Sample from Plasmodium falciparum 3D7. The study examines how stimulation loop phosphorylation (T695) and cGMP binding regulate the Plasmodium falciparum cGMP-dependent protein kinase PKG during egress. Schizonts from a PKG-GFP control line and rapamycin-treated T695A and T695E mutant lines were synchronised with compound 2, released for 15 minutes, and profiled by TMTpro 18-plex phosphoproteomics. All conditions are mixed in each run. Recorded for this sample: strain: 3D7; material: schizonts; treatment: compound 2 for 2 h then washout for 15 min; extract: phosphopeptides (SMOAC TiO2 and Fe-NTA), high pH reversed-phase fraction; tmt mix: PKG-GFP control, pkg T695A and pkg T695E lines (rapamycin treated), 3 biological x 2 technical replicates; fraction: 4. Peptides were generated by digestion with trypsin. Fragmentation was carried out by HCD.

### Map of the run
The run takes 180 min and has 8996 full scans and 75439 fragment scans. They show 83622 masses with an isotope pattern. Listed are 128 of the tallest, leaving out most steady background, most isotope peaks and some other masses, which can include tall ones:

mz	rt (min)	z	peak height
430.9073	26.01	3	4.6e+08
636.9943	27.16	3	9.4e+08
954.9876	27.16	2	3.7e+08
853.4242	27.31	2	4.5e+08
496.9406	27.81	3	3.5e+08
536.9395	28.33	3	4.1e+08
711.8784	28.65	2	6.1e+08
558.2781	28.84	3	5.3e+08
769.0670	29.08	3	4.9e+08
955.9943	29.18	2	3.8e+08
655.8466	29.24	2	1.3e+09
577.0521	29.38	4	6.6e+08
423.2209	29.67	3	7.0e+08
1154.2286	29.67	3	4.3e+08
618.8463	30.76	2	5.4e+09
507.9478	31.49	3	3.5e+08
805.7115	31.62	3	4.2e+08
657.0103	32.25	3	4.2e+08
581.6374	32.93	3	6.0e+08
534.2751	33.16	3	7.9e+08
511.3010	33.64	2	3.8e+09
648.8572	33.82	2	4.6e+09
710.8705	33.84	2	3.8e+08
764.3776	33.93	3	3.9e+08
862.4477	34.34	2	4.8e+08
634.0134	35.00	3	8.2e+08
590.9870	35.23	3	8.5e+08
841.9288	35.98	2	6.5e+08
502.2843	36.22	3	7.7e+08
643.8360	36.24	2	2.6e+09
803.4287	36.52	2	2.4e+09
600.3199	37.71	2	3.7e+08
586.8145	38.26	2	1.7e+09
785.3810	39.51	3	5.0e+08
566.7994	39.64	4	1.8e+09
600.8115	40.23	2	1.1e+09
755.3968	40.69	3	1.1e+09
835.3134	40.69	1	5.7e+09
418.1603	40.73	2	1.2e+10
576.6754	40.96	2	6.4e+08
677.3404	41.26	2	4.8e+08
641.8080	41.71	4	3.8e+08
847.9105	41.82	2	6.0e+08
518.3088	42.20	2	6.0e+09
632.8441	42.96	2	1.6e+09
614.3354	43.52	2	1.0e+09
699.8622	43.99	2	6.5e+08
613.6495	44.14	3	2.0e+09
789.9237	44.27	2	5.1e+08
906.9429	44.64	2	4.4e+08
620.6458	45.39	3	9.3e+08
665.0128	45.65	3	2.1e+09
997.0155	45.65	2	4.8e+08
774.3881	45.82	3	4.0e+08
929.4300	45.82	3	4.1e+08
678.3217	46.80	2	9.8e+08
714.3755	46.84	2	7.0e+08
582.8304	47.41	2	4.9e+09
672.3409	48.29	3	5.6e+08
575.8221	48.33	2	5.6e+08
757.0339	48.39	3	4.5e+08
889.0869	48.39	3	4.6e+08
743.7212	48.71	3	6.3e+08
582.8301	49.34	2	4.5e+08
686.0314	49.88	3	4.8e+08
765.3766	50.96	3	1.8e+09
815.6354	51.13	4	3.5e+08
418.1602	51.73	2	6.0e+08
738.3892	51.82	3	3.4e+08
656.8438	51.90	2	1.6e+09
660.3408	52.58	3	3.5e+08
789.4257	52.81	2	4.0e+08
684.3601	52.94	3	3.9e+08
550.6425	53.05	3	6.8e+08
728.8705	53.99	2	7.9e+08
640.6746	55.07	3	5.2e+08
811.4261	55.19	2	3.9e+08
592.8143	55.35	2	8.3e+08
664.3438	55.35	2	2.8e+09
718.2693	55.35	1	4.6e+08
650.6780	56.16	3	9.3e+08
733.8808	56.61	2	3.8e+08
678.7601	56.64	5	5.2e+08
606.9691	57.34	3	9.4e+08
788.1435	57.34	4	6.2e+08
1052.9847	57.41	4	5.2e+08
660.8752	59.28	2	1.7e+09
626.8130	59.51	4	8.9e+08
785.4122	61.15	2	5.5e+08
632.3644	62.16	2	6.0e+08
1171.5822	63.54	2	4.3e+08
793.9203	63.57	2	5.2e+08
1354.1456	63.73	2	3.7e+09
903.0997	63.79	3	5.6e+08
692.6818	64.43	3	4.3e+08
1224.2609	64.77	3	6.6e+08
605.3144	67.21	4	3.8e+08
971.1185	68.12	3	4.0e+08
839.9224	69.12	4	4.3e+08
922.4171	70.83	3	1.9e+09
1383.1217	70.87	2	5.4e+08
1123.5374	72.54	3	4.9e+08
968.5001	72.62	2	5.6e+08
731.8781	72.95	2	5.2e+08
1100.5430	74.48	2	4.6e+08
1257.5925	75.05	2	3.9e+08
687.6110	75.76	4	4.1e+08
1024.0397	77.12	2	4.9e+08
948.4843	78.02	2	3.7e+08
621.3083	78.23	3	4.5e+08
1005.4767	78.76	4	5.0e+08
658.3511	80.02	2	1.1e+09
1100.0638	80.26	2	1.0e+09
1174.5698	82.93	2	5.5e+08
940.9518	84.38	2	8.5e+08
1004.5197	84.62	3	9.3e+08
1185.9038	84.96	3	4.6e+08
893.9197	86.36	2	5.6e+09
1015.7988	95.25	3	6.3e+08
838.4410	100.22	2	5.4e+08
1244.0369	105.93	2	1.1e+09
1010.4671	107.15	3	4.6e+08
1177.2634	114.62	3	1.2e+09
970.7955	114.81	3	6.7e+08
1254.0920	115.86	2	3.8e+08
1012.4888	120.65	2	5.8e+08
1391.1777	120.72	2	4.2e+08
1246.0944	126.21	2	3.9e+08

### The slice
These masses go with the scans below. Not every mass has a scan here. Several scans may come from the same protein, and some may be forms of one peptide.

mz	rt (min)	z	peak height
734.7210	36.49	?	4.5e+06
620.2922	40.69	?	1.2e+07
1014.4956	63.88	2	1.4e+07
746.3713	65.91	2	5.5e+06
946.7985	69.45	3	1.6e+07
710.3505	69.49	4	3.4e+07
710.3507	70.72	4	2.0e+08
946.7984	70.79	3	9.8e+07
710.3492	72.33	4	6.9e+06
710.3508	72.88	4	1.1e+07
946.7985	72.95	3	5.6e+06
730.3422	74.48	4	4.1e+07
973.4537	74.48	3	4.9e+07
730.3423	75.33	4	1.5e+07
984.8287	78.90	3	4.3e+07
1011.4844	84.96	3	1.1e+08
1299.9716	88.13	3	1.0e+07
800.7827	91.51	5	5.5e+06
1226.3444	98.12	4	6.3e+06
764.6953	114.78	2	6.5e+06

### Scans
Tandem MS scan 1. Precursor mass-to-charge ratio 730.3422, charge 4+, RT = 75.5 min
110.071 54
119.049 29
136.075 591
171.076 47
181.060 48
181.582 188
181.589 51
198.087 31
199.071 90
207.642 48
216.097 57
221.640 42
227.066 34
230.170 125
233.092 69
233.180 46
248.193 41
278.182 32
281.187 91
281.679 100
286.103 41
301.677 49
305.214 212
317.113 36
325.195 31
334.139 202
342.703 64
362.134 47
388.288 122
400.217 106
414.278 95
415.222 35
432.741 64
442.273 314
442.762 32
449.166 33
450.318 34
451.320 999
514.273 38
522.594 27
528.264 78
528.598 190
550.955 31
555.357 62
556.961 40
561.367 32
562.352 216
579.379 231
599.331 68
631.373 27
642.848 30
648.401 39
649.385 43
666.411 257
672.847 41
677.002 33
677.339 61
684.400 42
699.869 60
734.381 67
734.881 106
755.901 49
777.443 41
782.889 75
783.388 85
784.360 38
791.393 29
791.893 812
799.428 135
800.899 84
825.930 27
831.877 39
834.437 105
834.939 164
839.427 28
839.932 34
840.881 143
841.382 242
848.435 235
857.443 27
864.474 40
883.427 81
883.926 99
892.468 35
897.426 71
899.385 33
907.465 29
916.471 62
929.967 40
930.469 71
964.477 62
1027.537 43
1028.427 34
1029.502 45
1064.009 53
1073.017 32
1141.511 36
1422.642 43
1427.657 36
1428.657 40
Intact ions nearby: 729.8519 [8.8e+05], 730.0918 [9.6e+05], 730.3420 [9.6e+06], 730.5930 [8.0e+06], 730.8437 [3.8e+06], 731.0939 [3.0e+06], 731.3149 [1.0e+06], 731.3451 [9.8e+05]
Possible identities:
1. (+304.21)-HLEDLERSNS(+79.97)DIYS(+79.97)ESQK(+304.21), probability 0.98
Labelled peaks:
110.071 → H immonium
136.075 → Y immonium
198.087 → int(SQ-H2O)
216.097 → int(SQ)
221.640 → b(1)²⁺
278.182 → b(2)²⁺
281.679 → y(2)-NH3²⁺
305.214 → intact tag
325.195 → y(3)-NH3²⁺
342.703 → b(3)²⁺
400.217 → b(4)²⁺
414.278 → a(1)
432.741 → y(5)-H3PO4²⁺
442.273 → b(1)
451.320 → y(1)
514.273 → y(6)-H3PO4²⁺
555.357 → b(2)
561.367 → y(2)-H2O
562.352 → y(2)-NH3
579.379 → y(2)
599.331 → b(7)²⁺
642.848 → b(8)²⁺
648.401 → y(3)-H2O
649.385 → y(3)-NH3
666.411 → y(3)
684.400 → b(3)
699.869 → b(9)²⁺
734.381 → b(10)-H3PO4²⁺
734.881 → b(10)-H3PO4²⁺ M+1
777.443 → y(4)-H2O
791.893 → b(11)-H3PO4²⁺
799.428 → b(4)
831.877 → b(11)-H2O²⁺
840.881 → b(11)²⁺
841.382 → b(11)²⁺ M+1
848.435 → b(12)-H3PO4²⁺
864.474 → y(5)-H3PO4
897.426 → b(12)²⁺
929.967 → b(13)-H3PO4²⁺
930.469 → b(13)-H3PO4²⁺ M+1
1027.537 → y(6)-H3PO4
1422.642 → y(9)-H3PO4

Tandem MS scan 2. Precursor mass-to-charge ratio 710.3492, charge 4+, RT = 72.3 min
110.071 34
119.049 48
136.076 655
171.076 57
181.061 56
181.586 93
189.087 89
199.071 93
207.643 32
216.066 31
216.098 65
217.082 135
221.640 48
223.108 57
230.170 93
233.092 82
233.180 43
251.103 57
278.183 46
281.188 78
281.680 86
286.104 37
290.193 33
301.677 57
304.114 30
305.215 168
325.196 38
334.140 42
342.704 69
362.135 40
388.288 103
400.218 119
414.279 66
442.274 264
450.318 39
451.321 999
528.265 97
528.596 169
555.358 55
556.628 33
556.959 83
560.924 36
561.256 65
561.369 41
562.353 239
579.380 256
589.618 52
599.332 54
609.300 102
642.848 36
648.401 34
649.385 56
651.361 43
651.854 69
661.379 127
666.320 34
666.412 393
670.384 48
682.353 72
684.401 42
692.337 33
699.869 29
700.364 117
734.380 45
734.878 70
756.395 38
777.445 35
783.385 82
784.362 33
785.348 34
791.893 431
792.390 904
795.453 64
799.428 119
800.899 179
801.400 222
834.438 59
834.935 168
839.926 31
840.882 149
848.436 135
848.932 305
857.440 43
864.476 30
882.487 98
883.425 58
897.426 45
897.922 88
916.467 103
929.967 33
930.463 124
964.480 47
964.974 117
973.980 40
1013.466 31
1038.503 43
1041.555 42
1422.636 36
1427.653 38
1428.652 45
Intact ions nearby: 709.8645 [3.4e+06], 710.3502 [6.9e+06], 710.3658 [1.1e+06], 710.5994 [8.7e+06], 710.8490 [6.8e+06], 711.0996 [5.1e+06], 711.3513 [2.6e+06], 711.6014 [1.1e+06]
Against scan 1, the neutral mass is about 79.97 Da lighter. The peaks in common include scan 1's b(7)²⁺, b(8)²⁺, b(9)²⁺, b(11)²⁺, b(12)²⁺, y(1), y(2) and y(3).
Possible identities:
1. (+304.21)-HLEDLERSNS(+79.97)DIYSESQK(+304.21), probability 0.98
Labelled peaks:
110.071 → H immonium
136.076 → Y immonium
189.087 → int(SE-CO)
199.071 → int(SE-H2O)
216.098 → int(SQ)
217.082 → int(SE)
221.640 → b(1)²⁺
223.108 → int(YS-CO)
233.092 → int(YS-H2O)
251.103 → int(YS)
278.183 → b(2)²⁺
281.680 → y(2)-NH3²⁺
286.104 → int(SES-H2O)
290.193 → y(2)²⁺
304.114 → int(SES)
305.215 → intact tag
325.196 → y(3)-NH3²⁺
342.704 → b(3)²⁺
400.218 → b(4)²⁺
414.279 → a(1)
442.274 → b(1)
451.321 → y(1)
555.358 → b(2)
560.924 → b(11)³⁺
561.256 → b(11)³⁺ M+1
561.369 → y(2)-H2O
562.353 → y(2)-NH3
579.380 → y(2)
599.332 → b(7)²⁺
642.848 → b(8)²⁺
648.401 → y(3)-H2O
649.385 → y(3)-NH3
666.412 → y(3)
684.401 → b(3)
699.869 → b(9)²⁺
734.380 → b(10)-H3PO4²⁺
734.878 → b(10)-H3PO4²⁺ M+1
777.445 → y(4)-H2O
791.893 → b(11)-H3PO4²⁺
795.453 → y(4)
799.428 → b(4)
840.882 → b(11)²⁺
848.436 → b(12)-H3PO4²⁺
864.476 → y(5)-H2O
882.487 → y(5)
897.426 → b(12)²⁺
897.922 → b(12)²⁺ M+1
929.967 → b(13)-H3PO4²⁺
1013.466 → b(14)-H2O²⁺
1041.555 → b(6)

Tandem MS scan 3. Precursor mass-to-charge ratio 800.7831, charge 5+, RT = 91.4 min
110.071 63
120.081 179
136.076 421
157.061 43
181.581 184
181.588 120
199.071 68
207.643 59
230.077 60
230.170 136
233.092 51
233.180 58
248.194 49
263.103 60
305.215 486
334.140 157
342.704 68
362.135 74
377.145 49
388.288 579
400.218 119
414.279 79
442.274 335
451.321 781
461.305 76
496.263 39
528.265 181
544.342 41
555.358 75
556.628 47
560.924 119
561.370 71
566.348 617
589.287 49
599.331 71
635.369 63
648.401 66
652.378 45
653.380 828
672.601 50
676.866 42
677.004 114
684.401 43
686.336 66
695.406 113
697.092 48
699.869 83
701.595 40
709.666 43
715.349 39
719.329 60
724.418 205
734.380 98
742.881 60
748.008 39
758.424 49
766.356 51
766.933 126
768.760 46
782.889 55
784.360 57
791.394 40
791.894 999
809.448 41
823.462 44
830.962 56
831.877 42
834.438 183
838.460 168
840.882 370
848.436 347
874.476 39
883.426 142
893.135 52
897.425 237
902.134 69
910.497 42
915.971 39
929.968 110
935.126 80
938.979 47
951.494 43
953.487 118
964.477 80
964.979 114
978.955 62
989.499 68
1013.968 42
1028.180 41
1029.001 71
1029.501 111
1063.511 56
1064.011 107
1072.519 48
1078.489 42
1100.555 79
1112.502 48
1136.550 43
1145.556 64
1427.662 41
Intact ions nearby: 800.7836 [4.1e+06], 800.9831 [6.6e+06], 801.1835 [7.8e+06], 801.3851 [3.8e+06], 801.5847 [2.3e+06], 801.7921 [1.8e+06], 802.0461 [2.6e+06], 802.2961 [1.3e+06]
Relative to scan 1, this peptide measures about 1081.54 Da heavier. Recurring here: that scan's b(3), b(3)²⁺, b(4)²⁺, b(7)²⁺, b(9)²⁺, b(11)²⁺, b(12)²⁺ and y(1).
Possible identities:
1. (+304.21)-HLEDLERSNS(+79.97)DIYS(+79.97)ESQK(+304.21)FDNASDK(+304.21), probability 0.60
2. (+304.21)-HLEDLERSNS(+79.97)DIYSES(+79.97)QK(+304.21)FDNASDK(+304.21), probability 0.30
Labelled peaks, assuming the first:
110.071 → H immonium
120.081 → F immonium
136.076 → Y immonium
230.077 → int(DN)
263.103 → int(FD)
305.215 → intact tag
342.704 → b(3)²⁺
377.145 → int(FDN)
400.218 → b(4)²⁺
414.279 → a(1)
442.274 → b(1)
451.321 → y(1)
555.358 → b(2)
560.924 → b(11)³⁺
561.370 → int(QK(+304.21))
566.348 → y(2)
599.331 → b(7)²⁺
635.369 → y(3)-H2O
648.401 → int(SQK(+304.21))
653.380 → y(3)
684.401 → b(3)
695.406 → int(K(+304.21)FD)
699.869 → b(9)²⁺
724.418 → y(4)
734.380 → b(10)-H3PO4²⁺
758.424 → y(8)-NH3²⁺
766.933 → y(8)²⁺
791.894 → b(11)-H3PO4²⁺
809.448 → int(K(+304.21)FDN)
823.462 → int(QK(+304.21)FD)
830.962 → y(9)²⁺
831.877 → b(11)-H2O²⁺
838.460 → y(5)
840.882 → b(11)²⁺
848.436 → b(12)-H3PO4²⁺
874.476 → y(10)²⁺
897.425 → b(12)²⁺
929.968 → b(13)-H3PO4²⁺
953.487 → y(6)
978.955 → b(13)²⁺
1100.555 → y(7)

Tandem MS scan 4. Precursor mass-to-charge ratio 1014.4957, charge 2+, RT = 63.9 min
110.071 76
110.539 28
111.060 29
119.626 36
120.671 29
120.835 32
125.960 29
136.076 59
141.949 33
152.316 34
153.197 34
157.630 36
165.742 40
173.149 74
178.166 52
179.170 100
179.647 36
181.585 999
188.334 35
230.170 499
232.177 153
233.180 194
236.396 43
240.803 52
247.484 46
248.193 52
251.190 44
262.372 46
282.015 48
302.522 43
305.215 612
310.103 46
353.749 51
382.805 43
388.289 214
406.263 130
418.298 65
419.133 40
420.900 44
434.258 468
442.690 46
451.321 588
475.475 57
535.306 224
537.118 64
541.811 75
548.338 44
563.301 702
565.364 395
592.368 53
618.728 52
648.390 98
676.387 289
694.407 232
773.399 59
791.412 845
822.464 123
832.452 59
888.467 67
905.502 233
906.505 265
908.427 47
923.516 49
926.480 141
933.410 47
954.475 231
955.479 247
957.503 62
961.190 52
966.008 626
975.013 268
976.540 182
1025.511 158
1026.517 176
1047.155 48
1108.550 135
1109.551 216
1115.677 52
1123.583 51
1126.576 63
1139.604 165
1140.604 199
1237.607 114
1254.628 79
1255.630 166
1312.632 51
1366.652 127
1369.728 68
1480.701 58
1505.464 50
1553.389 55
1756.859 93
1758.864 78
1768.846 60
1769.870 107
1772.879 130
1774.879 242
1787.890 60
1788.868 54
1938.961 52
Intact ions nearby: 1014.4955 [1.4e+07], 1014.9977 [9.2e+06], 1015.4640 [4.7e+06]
Possible identities:
1. (+304.21)-EEIDYAT(+79.97)QENK(+304.21), probability 0.99
Labelled peaks:
136.076 → Y immonium
305.215 → intact tag
406.263 → a(1)
434.258 → b(1)
451.321 → y(1)
535.306 → a(2)
548.338 → y(2)-NH3
563.301 → b(2)
565.364 → y(2)
648.390 → a(3)
676.387 → b(3)
694.407 → y(3)
773.399 → b(4)-H2O
791.412 → b(4)
822.464 → y(4)
905.502 → y(5)-H3PO4
906.505 → y(5)-H3PO4 M+1
926.480 → a(5)
954.475 → b(5)
955.479 → b(5) M+1
976.540 → y(6)-H3PO4
1025.511 → b(6)
1026.517 → b(6) M+1
1108.550 → b(7)-H3PO4
1139.604 → y(7)-H3PO4
1140.604 → y(7)-H3PO4 M+1
1254.628 → y(8)-H3PO4

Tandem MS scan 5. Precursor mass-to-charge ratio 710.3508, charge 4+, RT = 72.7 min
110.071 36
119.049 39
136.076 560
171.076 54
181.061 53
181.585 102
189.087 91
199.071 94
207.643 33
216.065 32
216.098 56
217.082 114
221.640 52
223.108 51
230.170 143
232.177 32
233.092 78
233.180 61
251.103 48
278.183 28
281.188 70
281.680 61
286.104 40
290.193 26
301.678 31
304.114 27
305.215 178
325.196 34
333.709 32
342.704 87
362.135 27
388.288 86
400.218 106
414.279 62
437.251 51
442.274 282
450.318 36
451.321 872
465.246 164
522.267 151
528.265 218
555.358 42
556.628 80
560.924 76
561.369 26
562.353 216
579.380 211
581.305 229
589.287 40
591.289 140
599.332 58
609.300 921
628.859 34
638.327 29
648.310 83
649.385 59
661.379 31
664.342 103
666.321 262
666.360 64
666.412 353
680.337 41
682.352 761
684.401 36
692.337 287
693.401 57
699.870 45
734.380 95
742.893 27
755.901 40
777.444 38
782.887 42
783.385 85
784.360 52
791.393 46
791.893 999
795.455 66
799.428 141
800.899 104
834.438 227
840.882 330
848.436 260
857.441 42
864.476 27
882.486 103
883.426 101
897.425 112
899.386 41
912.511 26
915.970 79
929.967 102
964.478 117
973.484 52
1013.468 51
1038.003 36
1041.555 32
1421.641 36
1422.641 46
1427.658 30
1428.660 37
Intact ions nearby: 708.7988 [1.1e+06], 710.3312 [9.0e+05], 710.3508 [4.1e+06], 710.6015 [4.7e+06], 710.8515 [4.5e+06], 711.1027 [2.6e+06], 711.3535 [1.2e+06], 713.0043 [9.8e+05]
The same precursor as scan 2 and at about the same time. Recurring here: scan 2's b(11)³⁺, b(12)²⁺, y(1), y(2), y(2)²⁺, y(3), y(4) and y(5).
Possible identities:
1. (+304.21)-HLEDLERSNS(+79.97)DIYSESQK(+304.21), probability 0.90
2. (+304.21)-HLEDLERS(+79.97)NSDIYSESQK(+304.21), probability 0.05
Labelled peaks, assuming the first:
110.071 → H immonium
136.076 → Y immonium
189.087 → int(SE-CO)
199.071 → int(SE-H2O)
216.098 → int(SQ)
217.082 → int(SE)
221.640 → b(1)²⁺
223.108 → int(YS-CO)
233.092 → int(YS-H2O)
251.103 → int(YS)
278.183 → b(2)²⁺
281.680 → y(2)-NH3²⁺
286.104 → int(SES-H2O)
290.193 → y(2)²⁺
304.114 → int(SES)
305.215 → intact tag
325.196 → y(3)-NH3²⁺
333.709 → y(3)²⁺
342.704 → b(3)²⁺
400.218 → b(4)²⁺
414.279 → a(1)
442.274 → b(1)
451.321 → y(1)
555.358 → b(2)
560.924 → b(11)³⁺
561.369 → y(2)-H2O
562.353 → y(2)-NH3
579.380 → y(2)
599.332 → b(7)²⁺
649.385 → y(3)-NH3
666.412 → y(3)
684.401 → b(3)
699.870 → b(9)²⁺
734.380 → b(10)-H3PO4²⁺
777.444 → y(4)-H2O
791.893 → b(11)-H3PO4²⁺
795.455 → y(4)
799.428 → b(4)
840.882 → b(11)²⁺
848.436 → b(12)-H3PO4²⁺
864.476 → y(5)-H2O
882.486 → y(5)
897.425 → b(12)²⁺
912.511 → b(5)
929.967 → b(13)-H3PO4²⁺
973.484 → b(14)-H3PO4²⁺
1013.468 → b(14)-H2O²⁺
1038.003 → b(15)-H3PO4²⁺
1041.555 → b(6)
1422.641 → y(9)-H2O

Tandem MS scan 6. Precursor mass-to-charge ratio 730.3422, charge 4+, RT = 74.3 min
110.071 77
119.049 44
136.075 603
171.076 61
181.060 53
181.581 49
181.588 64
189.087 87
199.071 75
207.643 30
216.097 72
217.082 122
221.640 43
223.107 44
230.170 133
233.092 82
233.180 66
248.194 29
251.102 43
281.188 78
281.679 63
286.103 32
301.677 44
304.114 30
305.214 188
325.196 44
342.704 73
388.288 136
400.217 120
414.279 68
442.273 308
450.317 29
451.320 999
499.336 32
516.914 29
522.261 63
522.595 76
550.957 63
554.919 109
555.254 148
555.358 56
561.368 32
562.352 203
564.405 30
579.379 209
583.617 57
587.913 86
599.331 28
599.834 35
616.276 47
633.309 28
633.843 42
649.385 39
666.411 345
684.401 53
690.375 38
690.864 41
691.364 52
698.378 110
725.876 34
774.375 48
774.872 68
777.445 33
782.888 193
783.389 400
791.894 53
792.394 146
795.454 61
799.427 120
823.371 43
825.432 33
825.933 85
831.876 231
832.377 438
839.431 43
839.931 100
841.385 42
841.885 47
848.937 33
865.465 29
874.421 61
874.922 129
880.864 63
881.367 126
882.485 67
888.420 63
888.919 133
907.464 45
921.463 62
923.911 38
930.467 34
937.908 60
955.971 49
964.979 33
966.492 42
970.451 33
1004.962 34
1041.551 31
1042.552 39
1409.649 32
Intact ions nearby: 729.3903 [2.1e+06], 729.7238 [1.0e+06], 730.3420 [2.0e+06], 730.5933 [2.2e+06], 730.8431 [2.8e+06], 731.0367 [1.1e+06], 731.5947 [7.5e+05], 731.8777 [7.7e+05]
Same precursor as scan 1. A modification may sit on another residue here, which would move the fragments between the two sites. Shared peaks include scan 1's b(3), b(3)²⁺, b(4), b(4)²⁺, b(7)²⁺, y(1), y(2) and y(3).
Possible identities:
1. (+304.21)-HLEDLERS(+79.97)NS(+79.97)DIYSESQK(+304.21), probability 0.99
Labelled peaks:
110.071 → H immonium
136.075 → Y immonium
189.087 → int(SE-CO)
199.071 → int(SE-H2O)
216.097 → int(SQ)
217.082 → int(SE)
221.640 → b(1)²⁺
223.107 → int(YS-CO)
233.092 → int(YS-H2O)
251.102 → int(YS)
281.679 → y(2)-NH3²⁺
286.103 → int(SES-H2O)
304.114 → int(SES)
305.214 → intact tag
325.196 → y(3)-NH3²⁺
342.704 → b(3)²⁺
400.217 → b(4)²⁺
414.279 → a(1)
442.273 → b(1)
451.320 → y(1)
555.358 → b(2)
561.368 → y(2)-H2O
562.352 → y(2)-NH3
579.379 → y(2)
599.331 → b(7)²⁺
599.834 → b(7)²⁺ M+1
633.843 → b(8)-H3PO4²⁺
649.385 → y(3)-NH3
666.411 → y(3)
684.401 → b(3)
690.864 → b(9)-H3PO4²⁺
691.364 → b(9)-H3PO4²⁺ M+1
777.445 → y(4)-H2O
795.454 → y(4)
799.427 → b(4)
831.876 → b(11)-H3PO4²⁺
832.377 → b(11)-H3PO4²⁺ M+1
865.465 → y(5)-NH3
880.864 → b(11)²⁺
881.367 → b(11)²⁺ M+1
882.485 → y(5)
888.420 → b(12)-H3PO4²⁺
888.919 → b(12)-H3PO4²⁺ M+1
1041.551 → b(6)
1042.552 → b(6) M+1

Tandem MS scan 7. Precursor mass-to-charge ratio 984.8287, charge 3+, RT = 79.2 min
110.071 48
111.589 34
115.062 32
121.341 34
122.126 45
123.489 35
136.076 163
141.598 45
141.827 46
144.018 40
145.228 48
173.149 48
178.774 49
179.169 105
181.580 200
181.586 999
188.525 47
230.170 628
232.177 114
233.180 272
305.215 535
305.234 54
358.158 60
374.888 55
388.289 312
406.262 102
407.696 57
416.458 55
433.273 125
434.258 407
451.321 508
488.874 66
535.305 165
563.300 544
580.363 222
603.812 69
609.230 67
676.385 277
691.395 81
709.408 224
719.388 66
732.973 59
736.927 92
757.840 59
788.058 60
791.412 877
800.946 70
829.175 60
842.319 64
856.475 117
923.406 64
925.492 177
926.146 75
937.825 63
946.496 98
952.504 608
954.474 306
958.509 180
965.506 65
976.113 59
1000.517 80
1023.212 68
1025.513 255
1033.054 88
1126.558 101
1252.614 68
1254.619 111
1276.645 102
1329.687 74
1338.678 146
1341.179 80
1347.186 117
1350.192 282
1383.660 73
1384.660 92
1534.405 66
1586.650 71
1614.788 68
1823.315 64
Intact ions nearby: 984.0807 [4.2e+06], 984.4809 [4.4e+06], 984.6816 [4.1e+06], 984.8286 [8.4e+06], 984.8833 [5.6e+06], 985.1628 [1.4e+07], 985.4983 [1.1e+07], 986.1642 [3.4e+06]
Against scan 4, the neutral mass is about 924.49 Da heavier. Recurring here: scan 4's b(1), b(2), b(3), b(4), b(5), b(6) and y(1).
Possible identities:
1. (+304.21)-EEIDYATQENK(+304.21)S(+79.97)FEEK(+304.21), probability 0.99
Labelled peaks:
136.076 → Y immonium
305.215 → intact tag
358.158 → int(EID)
406.262 → a(1)
434.258 → b(1)
451.321 → y(1)
535.305 → a(2)
563.300 → b(2)
580.363 → y(2)
676.385 → b(3)
691.395 → y(3)-H2O
709.408 → y(3)
719.388 → y(6)-H2O²⁺
791.412 → b(4)
800.946 → y(8)-H3PO4²⁺
856.475 → y(4)
925.492 → y(5)-H3PO4
954.474 → b(5)
965.506 → b(11)²⁺
1025.513 → b(6)
1126.558 → b(7)
1254.619 → b(8)
1383.660 → b(9)
1384.660 → b(9) M+1

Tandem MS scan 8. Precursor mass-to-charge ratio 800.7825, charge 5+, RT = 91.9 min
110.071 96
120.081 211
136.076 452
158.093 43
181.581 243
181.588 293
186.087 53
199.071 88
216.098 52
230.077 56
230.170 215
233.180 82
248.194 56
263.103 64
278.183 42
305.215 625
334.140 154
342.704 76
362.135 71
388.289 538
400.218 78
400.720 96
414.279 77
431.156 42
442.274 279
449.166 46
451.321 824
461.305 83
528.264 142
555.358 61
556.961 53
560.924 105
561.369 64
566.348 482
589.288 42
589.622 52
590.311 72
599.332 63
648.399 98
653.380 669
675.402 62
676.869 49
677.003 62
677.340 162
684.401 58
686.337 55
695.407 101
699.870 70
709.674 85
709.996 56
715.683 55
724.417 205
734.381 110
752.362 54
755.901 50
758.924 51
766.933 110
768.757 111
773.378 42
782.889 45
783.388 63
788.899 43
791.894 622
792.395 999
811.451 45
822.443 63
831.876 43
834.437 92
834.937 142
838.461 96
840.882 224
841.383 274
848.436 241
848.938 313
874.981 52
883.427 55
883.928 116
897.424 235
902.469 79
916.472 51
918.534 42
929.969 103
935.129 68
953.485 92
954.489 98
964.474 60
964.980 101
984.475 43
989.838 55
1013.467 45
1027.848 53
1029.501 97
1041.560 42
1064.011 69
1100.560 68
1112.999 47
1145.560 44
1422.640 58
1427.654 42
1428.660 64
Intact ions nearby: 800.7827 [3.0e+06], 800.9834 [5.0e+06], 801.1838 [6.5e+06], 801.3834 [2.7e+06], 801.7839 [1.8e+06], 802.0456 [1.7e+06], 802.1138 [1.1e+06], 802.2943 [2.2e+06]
Relative to scan 1, the neutral mass is about 1081.54 Da heavier. Shared peaks include that scan's b(3), b(3)²⁺, b(4)²⁺, b(7)²⁺, b(9)²⁺, b(11)²⁺, b(12)²⁺ and y(1).
Possible identities:
1. (+304.21)-HLEDLERSNS(+79.97)DIYS(+79.97)ESQK(+304.21)FDNASDK(+304.21), probability 0.80
2. (+304.21)-HLEDLERSNS(+79.97)DIYSES(+79.97)QK(+304.21)FDNASDK(+304.21), probability 0.10
3. (+304.21)-HLEDLERS(+79.97)NSDIYS(+79.97)ESQK(+304.21)FDNASDK(+304.21), probability 0.05
Labelled peaks, assuming the first:
110.071 → H immonium
120.081 → F immonium
136.076 → Y immonium
158.093 → int(NA-CO)
186.087 → int(NA)
216.098 → int(SQ)
230.077 → int(DN)
263.103 → int(FD)
278.183 → b(2)²⁺
305.215 → intact tag
342.704 → b(3)²⁺
400.218 → b(4)²⁺
414.279 → a(1)
442.274 → b(1)
451.321 → y(1)
555.358 → b(2)
560.924 → b(11)³⁺
561.369 → int(QK(+304.21))
566.348 → y(2)
599.332 → b(7)²⁺
648.399 → int(SQK(+304.21))
653.380 → y(3)
684.401 → b(3)
695.407 → int(K(+304.21)FD)
699.870 → b(9)²⁺
724.417 → y(4)
734.381 → b(10)-H3PO4²⁺
766.933 → y(8)²⁺
791.894 → b(11)-H3PO4²⁺
792.395 → b(11)-H3PO4²⁺ M+1
822.443 → y(9)-NH3²⁺
831.876 → b(11)-H2O²⁺
838.461 → y(5)
840.882 → b(11)²⁺
841.383 → b(11)²⁺ M+1
848.436 → b(12)-H3PO4²⁺
848.938 → b(12)-H3PO4²⁺ M+1
897.424 → b(12)²⁺
929.969 → b(13)-H3PO4²⁺
953.485 → y(6)
954.489 → y(6) M+1
1013.467 → b(14)-H3PO4²⁺
1041.560 → b(6)
1100.560 → y(7)

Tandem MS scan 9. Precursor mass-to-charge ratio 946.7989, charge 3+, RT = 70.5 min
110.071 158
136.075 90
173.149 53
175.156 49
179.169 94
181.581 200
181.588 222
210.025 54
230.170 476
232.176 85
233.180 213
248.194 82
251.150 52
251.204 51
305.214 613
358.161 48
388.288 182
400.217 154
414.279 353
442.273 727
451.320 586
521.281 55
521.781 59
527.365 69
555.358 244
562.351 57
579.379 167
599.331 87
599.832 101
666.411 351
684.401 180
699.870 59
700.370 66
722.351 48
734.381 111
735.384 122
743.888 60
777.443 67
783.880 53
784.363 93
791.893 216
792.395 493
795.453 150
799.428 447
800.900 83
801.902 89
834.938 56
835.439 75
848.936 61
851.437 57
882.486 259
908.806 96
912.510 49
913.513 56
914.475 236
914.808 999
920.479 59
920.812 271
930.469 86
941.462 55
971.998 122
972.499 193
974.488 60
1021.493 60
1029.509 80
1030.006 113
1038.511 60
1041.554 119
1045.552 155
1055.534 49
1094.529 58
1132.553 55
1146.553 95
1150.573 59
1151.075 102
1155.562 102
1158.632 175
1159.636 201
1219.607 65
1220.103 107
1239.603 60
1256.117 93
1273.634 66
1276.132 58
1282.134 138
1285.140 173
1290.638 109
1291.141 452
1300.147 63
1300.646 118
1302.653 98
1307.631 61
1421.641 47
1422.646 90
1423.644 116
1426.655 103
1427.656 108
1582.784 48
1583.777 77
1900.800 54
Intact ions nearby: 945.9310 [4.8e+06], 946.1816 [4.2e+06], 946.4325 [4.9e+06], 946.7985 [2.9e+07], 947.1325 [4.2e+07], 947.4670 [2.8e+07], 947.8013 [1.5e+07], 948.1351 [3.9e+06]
Same neutral mass as scan 5, at another charge, but 2 min earlier. Recurring here: that scan's b(6), b(7)²⁺, b(9)²⁺, y(1), y(2), y(3), y(4) and y(5).
Possible identities:
1. (+304.21)-HLEDLERSNS(+79.97)DIYSESQK(+304.21), probability 0.95
Labelled peaks:
110.071 → H immonium
136.075 → Y immonium
305.214 → intact tag
358.161 → int(LED)
400.217 → b(4)²⁺
414.279 → a(1)
442.273 → b(1)
451.320 → y(1)
521.281 → b(6)²⁺
521.781 → b(6)²⁺ M+1
527.365 → a(2)
555.358 → b(2)
562.351 → y(2)-NH3
579.379 → y(2)
599.331 → b(7)²⁺
599.832 → b(7)²⁺ M+1
666.411 → y(3)
684.401 → b(3)
699.870 → b(9)²⁺
700.370 → b(9)²⁺ M+1
734.381 → b(10)-H3PO4²⁺
777.443 → y(4)-H2O
791.893 → b(11)-H3PO4²⁺
795.453 → y(4)
799.428 → b(4)
882.486 → y(5)
912.510 → b(5)
913.513 → b(5) M+1
1041.554 → b(6)
1045.552 → y(6)
1158.632 → y(7)
1159.636 → y(7) M+1
1422.646 → y(9)-H2O
1423.644 → y(9)-NH3
1582.784 → b(11)-H3PO4
1583.777 → b(11)-H3PO4 M+1

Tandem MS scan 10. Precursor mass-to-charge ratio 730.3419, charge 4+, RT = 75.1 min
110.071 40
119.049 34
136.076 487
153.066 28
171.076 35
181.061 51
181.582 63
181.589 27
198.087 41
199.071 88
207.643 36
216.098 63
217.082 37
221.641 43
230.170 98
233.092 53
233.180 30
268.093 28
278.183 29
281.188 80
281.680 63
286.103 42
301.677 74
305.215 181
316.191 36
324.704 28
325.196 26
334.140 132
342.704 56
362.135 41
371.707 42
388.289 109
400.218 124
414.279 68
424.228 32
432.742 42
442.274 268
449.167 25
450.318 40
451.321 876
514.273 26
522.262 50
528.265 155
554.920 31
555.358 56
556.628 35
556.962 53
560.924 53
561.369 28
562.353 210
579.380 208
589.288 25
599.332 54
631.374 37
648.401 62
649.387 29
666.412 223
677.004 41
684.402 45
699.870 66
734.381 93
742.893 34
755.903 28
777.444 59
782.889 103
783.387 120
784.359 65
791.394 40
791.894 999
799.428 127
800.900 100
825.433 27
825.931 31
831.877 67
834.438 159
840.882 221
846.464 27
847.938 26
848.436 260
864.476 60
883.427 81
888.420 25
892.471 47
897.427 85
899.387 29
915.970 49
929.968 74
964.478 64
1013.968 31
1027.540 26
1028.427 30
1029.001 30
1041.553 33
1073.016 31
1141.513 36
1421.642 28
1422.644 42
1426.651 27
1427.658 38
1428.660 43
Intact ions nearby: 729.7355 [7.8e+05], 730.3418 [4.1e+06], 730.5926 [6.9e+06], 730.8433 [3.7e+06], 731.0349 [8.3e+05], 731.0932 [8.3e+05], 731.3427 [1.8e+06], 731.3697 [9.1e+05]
The same precursor as scan 1 and at about the same time. The peaks in common include that scan's b(4)²⁺, b(7)²⁺, b(9)²⁺, b(11)²⁺, b(12)²⁺, y(1), y(2) and y(3).
Possible identities:
1. (+304.21)-HLEDLERSNS(+79.97)DIYS(+79.97)ESQK(+304.21), probability 0.90
2. (+304.21)-HLEDLERSNS(+79.97)DIYSES(+79.97)QK(+304.21), probability 0.05
Labelled peaks, assuming the first:
110.071 → H immonium
136.076 → Y immonium
198.087 → int(SQ-H2O)
199.071 → int(ES-H2O)
216.098 → int(SQ)
217.082 → int(ES)
221.641 → b(1)²⁺
278.183 → b(2)²⁺
281.680 → y(2)-NH3²⁺
305.215 → intact tag
324.704 → y(3)-H2O²⁺
325.196 → y(3)-NH3²⁺
342.704 → b(3)²⁺
400.218 → b(4)²⁺
414.279 → a(1)
432.742 → y(5)-H3PO4²⁺
442.274 → b(1)
451.321 → y(1)
514.273 → y(6)-H3PO4²⁺
555.358 → b(2)
560.924 → b(11)³⁺
561.369 → y(2)-H2O
562.353 → y(2)-NH3
579.380 → y(2)
599.332 → b(7)²⁺
648.401 → y(3)-H2O
649.387 → y(3)-NH3
666.412 → y(3)
684.402 → b(3)
699.870 → b(9)²⁺
734.381 → b(10)-H3PO4²⁺
777.444 → y(4)-H2O
791.894 → b(11)-H3PO4²⁺
799.428 → b(4)
831.877 → b(11)-H2O²⁺
840.882 → b(11)²⁺
848.436 → b(12)-H3PO4²⁺
864.476 → y(5)-H3PO4
888.420 → b(12)-H2O²⁺
897.427 → b(12)²⁺
929.968 → b(13)-H3PO4²⁺
1027.540 → y(6)-H3PO4
1041.553 → b(6)
1422.644 → y(9)-H3PO4

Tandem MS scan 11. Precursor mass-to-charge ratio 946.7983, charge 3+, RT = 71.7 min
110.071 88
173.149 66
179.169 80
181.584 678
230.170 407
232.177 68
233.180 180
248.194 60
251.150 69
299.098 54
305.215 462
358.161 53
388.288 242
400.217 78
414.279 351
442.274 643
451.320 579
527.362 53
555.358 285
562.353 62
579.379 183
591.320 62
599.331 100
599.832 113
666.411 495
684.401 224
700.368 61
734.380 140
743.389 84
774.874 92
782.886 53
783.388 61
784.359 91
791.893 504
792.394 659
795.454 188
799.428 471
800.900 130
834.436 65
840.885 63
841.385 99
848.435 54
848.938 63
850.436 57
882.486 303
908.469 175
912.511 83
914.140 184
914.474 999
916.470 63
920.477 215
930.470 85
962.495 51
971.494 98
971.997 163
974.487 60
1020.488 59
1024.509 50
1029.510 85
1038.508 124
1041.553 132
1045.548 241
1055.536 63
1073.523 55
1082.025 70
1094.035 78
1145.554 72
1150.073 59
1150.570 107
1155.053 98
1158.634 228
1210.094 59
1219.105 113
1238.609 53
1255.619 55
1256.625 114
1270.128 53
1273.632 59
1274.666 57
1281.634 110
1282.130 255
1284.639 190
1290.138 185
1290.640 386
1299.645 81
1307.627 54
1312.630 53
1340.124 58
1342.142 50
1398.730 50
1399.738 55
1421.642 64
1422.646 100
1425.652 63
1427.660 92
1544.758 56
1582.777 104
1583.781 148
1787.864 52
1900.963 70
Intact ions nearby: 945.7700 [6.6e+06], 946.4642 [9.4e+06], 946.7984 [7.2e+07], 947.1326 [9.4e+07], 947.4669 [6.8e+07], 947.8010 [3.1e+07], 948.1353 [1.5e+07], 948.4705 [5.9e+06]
Same neutral mass as scan 5, in a different charge state. Recurring here: that scan's b(6), b(7)²⁺, b(11)²⁺, y(1), y(2), y(3), y(4) and y(5).
Possible identities:
1. (+304.21)-HLEDLERSNS(+79.97)DIYSESQK(+304.21), probability 0.90
2. (+304.21)-HLEDLERS(+79.97)NSDIYSESQK(+304.21), probability 0.10
Labelled peaks, assuming the first:
110.071 → H immonium
305.215 → intact tag
358.161 → int(LED)
400.217 → b(4)²⁺
414.279 → a(1)
442.274 → b(1)
451.320 → y(1)
527.362 → a(2)
555.358 → b(2)
562.353 → y(2)-NH3
579.379 → y(2)
599.331 → b(7)²⁺
599.832 → b(7)²⁺ M+1
666.411 → y(3)
684.401 → b(3)
734.380 → b(10)-H3PO4²⁺
791.893 → b(11)-H3PO4²⁺
792.394 → b(11)-H3PO4²⁺ M+1
795.454 → y(4)
799.428 → b(4)
840.885 → b(11)²⁺
841.385 → b(11)²⁺ M+1
848.435 → b(12)-H3PO4²⁺
848.938 → b(12)-H3PO4²⁺ M+1
850.436 → y(12)-H3PO4²⁺
882.486 → y(5)
912.511 → b(5)
914.140 → parent-H3PO4³⁺
971.494 → y(14)-H3PO4²⁺
971.997 → y(14)-H3PO4²⁺ M+1
1020.488 → y(14)²⁺
1041.553 → b(6)
1045.548 → y(6)
1145.554 → b(17)-H3PO4²⁺
1150.073 → y(17)-H3PO4²⁺
1150.570 → y(17)-H3PO4²⁺ M+1
1158.634 → y(7)
1256.625 → y(8)-NH3
1398.730 → b(9)
1399.738 → b(9) M+1
1422.646 → y(9)-H2O
1582.777 → b(11)-H3PO4
1583.781 → b(11)-H3PO4 M+1

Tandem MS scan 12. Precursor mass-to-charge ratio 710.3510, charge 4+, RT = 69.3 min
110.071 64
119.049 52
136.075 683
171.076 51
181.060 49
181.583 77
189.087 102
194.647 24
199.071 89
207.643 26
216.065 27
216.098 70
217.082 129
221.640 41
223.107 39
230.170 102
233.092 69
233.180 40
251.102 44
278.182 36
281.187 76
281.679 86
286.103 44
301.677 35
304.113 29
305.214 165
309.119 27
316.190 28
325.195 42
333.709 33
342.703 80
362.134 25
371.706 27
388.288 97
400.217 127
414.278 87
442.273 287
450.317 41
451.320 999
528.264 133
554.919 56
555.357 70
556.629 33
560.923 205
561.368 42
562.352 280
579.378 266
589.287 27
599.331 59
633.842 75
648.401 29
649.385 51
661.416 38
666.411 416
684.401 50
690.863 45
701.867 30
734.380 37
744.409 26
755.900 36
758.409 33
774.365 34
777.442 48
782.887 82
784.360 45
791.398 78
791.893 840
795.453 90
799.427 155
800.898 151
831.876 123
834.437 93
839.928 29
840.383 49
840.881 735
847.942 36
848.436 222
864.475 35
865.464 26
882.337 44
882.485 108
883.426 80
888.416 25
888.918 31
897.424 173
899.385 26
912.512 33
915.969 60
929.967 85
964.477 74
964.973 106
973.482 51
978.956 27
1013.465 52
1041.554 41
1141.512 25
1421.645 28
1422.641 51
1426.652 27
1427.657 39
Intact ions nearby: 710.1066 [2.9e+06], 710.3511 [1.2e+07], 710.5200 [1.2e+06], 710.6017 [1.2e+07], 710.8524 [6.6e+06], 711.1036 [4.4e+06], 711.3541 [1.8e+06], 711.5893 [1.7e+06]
The same neutral mass as scan 9, in a different charge state. A modification may sit on another residue here, which would move the fragments between the two sites. The peaks in common include that scan's b(5), b(6), b(7)²⁺, y(1), y(2), y(3), y(4) and y(5).
Possible identities:
1. (+304.21)-HLEDLERS(+79.97)NSDIYSESQK(+304.21), probability 0.98
Labelled peaks:
110.071 → H immonium
136.075 → Y immonium
189.087 → int(SE-CO)
199.071 → int(SE-H2O)
216.098 → int(SQ)
217.082 → int(SE)
221.640 → b(1)²⁺
223.107 → int(YS-CO)
233.092 → int(YS-H2O)
251.102 → int(YS)
278.182 → b(2)²⁺
281.679 → y(2)-NH3²⁺
286.103 → int(SES-H2O)
304.113 → int(SES)
305.214 → intact tag
325.195 → y(3)-NH3²⁺
333.709 → y(3)²⁺
342.703 → b(3)²⁺
400.217 → b(4)²⁺
414.278 → a(1)
442.273 → b(1)
451.320 → y(1)
555.357 → b(2)
560.923 → b(11)³⁺
561.368 → y(2)-H2O
562.352 → y(2)-NH3
579.378 → y(2)
599.331 → b(7)²⁺
633.842 → b(8)-H3PO4²⁺
648.401 → y(3)-H2O
649.385 → y(3)-NH3
666.411 → y(3)
684.401 → b(3)
690.863 → b(9)-H3PO4²⁺
734.380 → b(10)-H3PO4²⁺
774.365 → b(10)-H2O²⁺
777.442 → y(4)-H2O
791.893 → b(11)-H3PO4²⁺
795.453 → y(4)
799.427 → b(4)
831.876 → b(11)-H2O²⁺
840.881 → b(11)²⁺
848.436 → b(12)-H3PO4²⁺
864.475 → y(5)-H2O
865.464 → y(5)-NH3
882.485 → y(5)
888.416 → b(12)-H2O²⁺
888.918 → b(12)-NH3²⁺
897.424 → b(12)²⁺
912.512 → b(5)
929.967 → b(13)-H3PO4²⁺
973.482 → b(14)-H3PO4²⁺
978.956 → b(13)²⁺
1013.465 → b(14)-H2O²⁺
1041.554 → b(6)

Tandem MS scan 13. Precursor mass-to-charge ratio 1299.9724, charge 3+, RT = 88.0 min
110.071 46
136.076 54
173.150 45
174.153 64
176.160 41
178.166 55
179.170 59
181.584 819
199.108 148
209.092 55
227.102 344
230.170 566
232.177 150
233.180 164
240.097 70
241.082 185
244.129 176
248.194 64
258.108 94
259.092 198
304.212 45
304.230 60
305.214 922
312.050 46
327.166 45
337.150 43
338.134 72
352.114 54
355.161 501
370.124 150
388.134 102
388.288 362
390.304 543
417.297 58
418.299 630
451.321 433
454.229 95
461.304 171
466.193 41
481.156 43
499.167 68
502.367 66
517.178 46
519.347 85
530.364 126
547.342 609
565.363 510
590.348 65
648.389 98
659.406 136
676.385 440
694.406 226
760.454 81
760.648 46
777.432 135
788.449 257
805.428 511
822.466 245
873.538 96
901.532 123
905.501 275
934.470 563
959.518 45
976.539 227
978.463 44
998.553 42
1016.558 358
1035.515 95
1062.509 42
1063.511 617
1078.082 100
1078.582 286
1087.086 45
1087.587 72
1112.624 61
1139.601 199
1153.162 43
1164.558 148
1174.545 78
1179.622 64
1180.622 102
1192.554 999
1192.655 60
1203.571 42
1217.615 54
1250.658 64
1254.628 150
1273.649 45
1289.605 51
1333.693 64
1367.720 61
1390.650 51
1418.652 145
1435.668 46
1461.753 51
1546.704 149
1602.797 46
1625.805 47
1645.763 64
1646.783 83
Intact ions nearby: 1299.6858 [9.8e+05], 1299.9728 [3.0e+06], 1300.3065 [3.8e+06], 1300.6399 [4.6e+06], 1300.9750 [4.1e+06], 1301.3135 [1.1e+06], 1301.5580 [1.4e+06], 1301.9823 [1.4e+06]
Against scan 4, this peptide measures about 1869.92 Da heavier. The peaks in common include scan 4's y(1), y(2), y(3) and y(4).
Possible identities:
1. (+304.21)-IEEEEEEPEQVPK(+304.21)EEIDYAT(+79.97)QENK(+304.21), probability 0.99
Labelled peaks:
136.076 → Y immonium
199.108 → int(EP-CO)
209.092 → int(EP-H2O)
227.102 → int(EP)
240.097 → int(EQ-H2O)
241.082 → int(EE-H2O)
258.108 → int(EQ)
259.092 → int(EE)
305.214 → intact tag
337.150 → int(PEQ-H2O)
355.161 → int(PEQ)
370.124 → int(EEE-H2O)
388.134 → int(EEE)
390.304 → a(1)
418.299 → b(1)
451.321 → y(1)
454.229 → int(PEQV)
502.367 → int(PK(+304.21)-CO)
517.178 → int(EEEE)
519.347 → a(2)
530.364 → int(PK(+304.21))
547.342 → b(2)
565.363 → y(2)
648.389 → a(3)
659.406 → int(PK(+304.21)E)
676.385 → b(3)
694.406 → y(3)
777.432 → a(4)
788.449 → int(PK(+304.21)EE)
805.428 → b(4)
822.466 → y(4)
901.532 → int(PK(+304.21)EEI)
905.501 → y(5)-H3PO4
934.470 → b(5)
976.539 → y(6)-H3PO4
1016.558 → int(PK(+304.21)EEID)
1035.515 → a(6)
1063.511 → b(6)
1078.082 → y(13)-H3PO4²⁺
1139.601 → y(7)-H3PO4
1164.558 → a(7)
1174.545 → b(7)-H2O
1192.554 → b(7)
1254.628 → y(8)-H3PO4
1273.649 → b(16)²⁺
1289.605 → b(8)
1367.720 → y(9)-H3PO4
1390.650 → a(9)
1418.652 → b(9)
1546.704 → b(10)
1625.805 → y(11)-H3PO4

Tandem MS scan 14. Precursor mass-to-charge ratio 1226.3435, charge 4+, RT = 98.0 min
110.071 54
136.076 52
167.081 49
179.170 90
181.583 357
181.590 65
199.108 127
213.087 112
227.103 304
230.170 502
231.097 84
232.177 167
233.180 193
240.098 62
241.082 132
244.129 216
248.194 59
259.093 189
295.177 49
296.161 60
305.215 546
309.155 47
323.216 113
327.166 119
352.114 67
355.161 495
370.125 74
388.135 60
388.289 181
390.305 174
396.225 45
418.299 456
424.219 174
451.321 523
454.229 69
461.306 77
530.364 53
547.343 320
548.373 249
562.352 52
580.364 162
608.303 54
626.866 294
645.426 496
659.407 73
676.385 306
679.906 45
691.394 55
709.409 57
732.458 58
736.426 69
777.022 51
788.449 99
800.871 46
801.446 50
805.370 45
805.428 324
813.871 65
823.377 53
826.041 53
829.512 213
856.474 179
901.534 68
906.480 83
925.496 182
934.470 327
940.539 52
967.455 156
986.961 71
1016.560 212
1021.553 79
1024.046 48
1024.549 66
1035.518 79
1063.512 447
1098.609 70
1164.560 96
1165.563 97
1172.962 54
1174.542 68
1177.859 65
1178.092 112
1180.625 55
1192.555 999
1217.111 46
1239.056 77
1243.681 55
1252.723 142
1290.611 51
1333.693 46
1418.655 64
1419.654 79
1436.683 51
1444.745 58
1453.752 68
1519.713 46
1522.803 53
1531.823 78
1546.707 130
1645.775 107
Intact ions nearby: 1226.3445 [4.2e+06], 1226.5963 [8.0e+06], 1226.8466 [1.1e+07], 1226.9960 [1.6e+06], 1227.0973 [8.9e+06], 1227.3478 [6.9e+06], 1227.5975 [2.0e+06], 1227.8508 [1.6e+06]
Against scan 13, this peptide measures about 1004.45 Da heavier. The peaks in common include that scan's b(3), b(4), b(5), b(6), b(7), b(9), b(10) and y(1).
Possible identities:
1. (+304.21)-IEEEEEEPEQVPK(+304.21)EEIDYAT(+79.97)QENK(+304.21)S(+79.97)FEEK(+304.21), probability 0.55
2. (+304.21)-IEEEEEEPEQVPK(+304.21)EEIDY(+79.97)ATQENK(+304.21)S(+79.97)FEEK(+304.21), probability 0.45
Labelled peaks, assuming the first:
136.076 → Y immonium
305.215 → intact tag
355.161 → int(PEQ)
370.125 → int(EEE-H2O)
388.135 → int(EEE)
390.305 → a(1)
418.299 → b(1)
451.321 → y(1)
454.229 → int(PEQV)
547.343 → b(2)
562.352 → y(2)-H2O
580.364 → y(2)
659.407 → int(PK(+304.21)E)
676.385 → b(3)
691.394 → y(3)-H2O
709.409 → y(3)
736.426 → y(7)-H3PO4²⁺
788.449 → int(PK(+304.21)EE)
805.428 → b(4)
856.474 → y(4)
901.534 → int(PK(+304.21)EEI)
906.480 → a(5)
925.496 → y(5)-H3PO4
934.470 → b(5)
1016.560 → int(PK(+304.21)EEID)
1035.518 → a(6)
1063.512 → b(6)
1164.560 → a(7)
1165.563 → a(7) M+1
1174.542 → b(7)-H2O
1192.555 → b(7)
1217.111 → b(15)²⁺
1418.655 → b(9)
1419.654 → b(9) M+1
1546.707 → b(10)
1645.775 → b(11)

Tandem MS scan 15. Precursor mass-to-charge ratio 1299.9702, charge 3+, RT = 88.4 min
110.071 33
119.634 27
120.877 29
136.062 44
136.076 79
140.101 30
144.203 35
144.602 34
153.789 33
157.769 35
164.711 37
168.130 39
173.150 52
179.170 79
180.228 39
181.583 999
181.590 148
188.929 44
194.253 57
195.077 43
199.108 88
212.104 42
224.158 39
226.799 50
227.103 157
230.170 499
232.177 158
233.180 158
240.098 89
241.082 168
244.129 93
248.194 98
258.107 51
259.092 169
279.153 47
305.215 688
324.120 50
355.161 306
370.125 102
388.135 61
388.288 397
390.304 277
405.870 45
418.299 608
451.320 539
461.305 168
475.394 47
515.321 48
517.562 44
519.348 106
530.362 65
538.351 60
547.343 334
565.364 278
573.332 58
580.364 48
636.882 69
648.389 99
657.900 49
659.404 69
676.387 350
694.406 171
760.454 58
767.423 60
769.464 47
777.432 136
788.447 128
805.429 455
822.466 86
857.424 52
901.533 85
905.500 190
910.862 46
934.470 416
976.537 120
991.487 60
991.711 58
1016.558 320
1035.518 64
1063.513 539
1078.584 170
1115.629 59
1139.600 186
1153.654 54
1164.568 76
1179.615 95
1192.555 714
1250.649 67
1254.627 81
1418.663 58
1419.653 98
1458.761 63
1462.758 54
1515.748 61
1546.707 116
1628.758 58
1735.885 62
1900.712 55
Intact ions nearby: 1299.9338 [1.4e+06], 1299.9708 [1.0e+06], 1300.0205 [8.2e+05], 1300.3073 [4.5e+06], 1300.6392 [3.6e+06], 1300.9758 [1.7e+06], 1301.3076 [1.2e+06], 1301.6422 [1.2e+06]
Same precursor as scan 13 and at about the same time. Recurring here: scan 13's b(6), b(7), b(9), b(10), y(1), y(2), y(3) and y(4).
Possible identities:
1. (+304.21)-IEEEEEEPEQVPK(+304.21)EEIDYAT(+79.97)QENK(+304.21), probability 0.99
Labelled peaks:
136.076 → Y immonium
199.108 → int(EP-CO)
227.103 → int(EP)
240.098 → int(EQ-H2O)
241.082 → int(EE-H2O)
258.107 → int(EQ)
259.092 → int(EE)
305.215 → intact tag
355.161 → int(PEQ)
370.125 → int(EEE-H2O)
388.135 → int(EEE)
390.304 → a(1)
418.299 → b(1)
451.320 → y(1)
519.348 → a(2)
530.362 → int(PK(+304.21))
547.343 → b(2)
565.364 → y(2)
648.389 → a(3)
659.404 → int(PK(+304.21)E)
676.387 → b(3)
694.406 → y(3)
777.432 → a(4)
788.447 → int(PK(+304.21)EE)
805.429 → b(4)
822.466 → y(4)
901.533 → int(PK(+304.21)EEI)
905.500 → y(5)-H3PO4
934.470 → b(5)
976.537 → y(6)-H3PO4
1016.558 → int(PK(+304.21)EEID)
1035.518 → a(6)
1063.513 → b(6)
1139.600 → y(7)-H3PO4
1164.568 → a(7)
1192.555 → b(7)
1254.627 → y(8)-H3PO4
1418.663 → b(9)
1546.707 → b(10)
1628.758 → b(11)-NH3

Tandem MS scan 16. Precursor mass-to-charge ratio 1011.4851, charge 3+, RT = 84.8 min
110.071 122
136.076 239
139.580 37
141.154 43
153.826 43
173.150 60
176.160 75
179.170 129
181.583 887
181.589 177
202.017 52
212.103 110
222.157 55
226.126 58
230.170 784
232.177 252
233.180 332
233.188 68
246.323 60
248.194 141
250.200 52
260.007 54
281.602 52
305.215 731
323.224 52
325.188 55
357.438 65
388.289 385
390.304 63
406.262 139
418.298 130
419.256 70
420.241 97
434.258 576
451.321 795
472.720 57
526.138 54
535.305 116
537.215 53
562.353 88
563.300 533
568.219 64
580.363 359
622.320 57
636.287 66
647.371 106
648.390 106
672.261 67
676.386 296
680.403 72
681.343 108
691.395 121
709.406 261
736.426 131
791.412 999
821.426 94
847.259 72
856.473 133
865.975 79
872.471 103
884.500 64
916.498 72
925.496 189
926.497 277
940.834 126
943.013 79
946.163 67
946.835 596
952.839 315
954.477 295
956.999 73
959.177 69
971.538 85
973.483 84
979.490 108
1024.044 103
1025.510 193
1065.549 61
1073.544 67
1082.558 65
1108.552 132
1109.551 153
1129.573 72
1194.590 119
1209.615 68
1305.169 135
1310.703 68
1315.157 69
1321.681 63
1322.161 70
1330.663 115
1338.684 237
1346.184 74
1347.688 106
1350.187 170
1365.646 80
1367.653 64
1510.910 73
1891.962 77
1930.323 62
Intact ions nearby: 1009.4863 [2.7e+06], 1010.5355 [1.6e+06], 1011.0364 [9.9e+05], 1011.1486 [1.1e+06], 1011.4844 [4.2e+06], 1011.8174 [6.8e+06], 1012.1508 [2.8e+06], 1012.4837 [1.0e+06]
Compared with scan 7, this peptide measures about 79.97 Da heavier. The peaks in common include that scan's b(3), b(4), b(5), b(6), y(1), y(2), y(3) and y(4).
Possible identities:
1. (+304.21)-EEIDYAT(+79.97)QENK(+304.21)S(+79.97)FEEK(+304.21), probability 0.99
Labelled peaks:
136.076 → Y immonium
305.215 → intact tag
406.262 → a(1)
434.258 → b(1)
451.321 → y(1)
535.305 → a(2)
562.353 → y(2)-H2O
563.300 → b(2)
580.363 → y(2)
648.390 → a(3)
676.386 → b(3)
691.395 → y(3)-H2O
709.406 → y(3)
736.426 → y(7)-H3PO4²⁺
791.412 → b(4)
856.473 → y(4)
925.496 → y(5)-H3PO4
954.477 → b(5)
1025.510 → b(6)
1108.552 → b(7)-H3PO4
1109.551 → b(7)-H3PO4 M+1
1365.646 → b(9)-H3PO4

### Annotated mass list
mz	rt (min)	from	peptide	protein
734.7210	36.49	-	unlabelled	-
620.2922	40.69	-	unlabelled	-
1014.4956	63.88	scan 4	(+304.21)-EEIDYAT(+79.97)QENK(+304.21)	GAP45
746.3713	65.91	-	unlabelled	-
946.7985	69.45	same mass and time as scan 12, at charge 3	(+304.21)-HLEDLERS(+79.97)NSDIYSESQK(+304.21)	GAP45
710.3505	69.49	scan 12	(+304.21)-HLEDLERS(+79.97)NSDIYSESQK(+304.21)	GAP45
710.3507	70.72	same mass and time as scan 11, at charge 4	(+304.21)-HLEDLERSNS(+79.97)DIYSESQK(+304.21) (site uncertain)	GAP45
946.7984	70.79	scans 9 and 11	(+304.21)-HLEDLERSNS(+79.97)DIYSESQK(+304.21)	GAP45
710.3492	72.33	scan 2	(+304.21)-HLEDLERSNS(+79.97)DIYSESQK(+304.21)	GAP45
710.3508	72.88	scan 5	(+304.21)-HLEDLERSNS(+79.97)DIYSESQK(+304.21) (site uncertain)	GAP45
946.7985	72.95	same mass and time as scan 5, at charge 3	(+304.21)-HLEDLERSNS(+79.97)DIYSESQK(+304.21) (site uncertain)	GAP45
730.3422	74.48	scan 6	(+304.21)-HLEDLERS(+79.97)NS(+79.97)DIYSESQK(+304.21)	GAP45
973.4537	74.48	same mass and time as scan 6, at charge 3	(+304.21)-HLEDLERS(+79.97)NS(+79.97)DIYSESQK(+304.21)	GAP45
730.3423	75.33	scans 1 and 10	(+304.21)-HLEDLERSNS(+79.97)DIYS(+79.97)ESQK(+304.21)	GAP45
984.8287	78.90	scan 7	(+304.21)-EEIDYATQENK(+304.21)S(+79.97)FEEK(+304.21)	GAP45
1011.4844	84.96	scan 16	(+304.21)-EEIDYAT(+79.97)QENK(+304.21)S(+79.97)FEEK(+304.21)	GAP45
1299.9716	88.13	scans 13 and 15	(+304.21)-IEEEEEEPEQVPK(+304.21)EEIDYAT(+79.97)QENK(+304.21)	GAP45
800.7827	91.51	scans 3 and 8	(+304.21)-HLEDLERSNS(+79.97)DIYS(+79.97)ESQK(+304.21)FDNASDK(+304.21) (site uncertain)	GAP45
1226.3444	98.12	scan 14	(+304.21)-IEEEEEEPEQVPK(+304.21)EEIDYAT(+79.97)QENK(+304.21)S(+79.97)FEEK(+304.21) (site uncertain)	GAP45
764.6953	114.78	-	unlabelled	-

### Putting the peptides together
- Scans 1, 2, 3, 4, 5, 6, 7, 8, 9, 10, 11, 12, 13, 14, 15 and 16: 6 peptides of Glideosome-associated protein 45 (GAP45, Q8I5I8). These scans cover residues 65-118 of its 204 residues.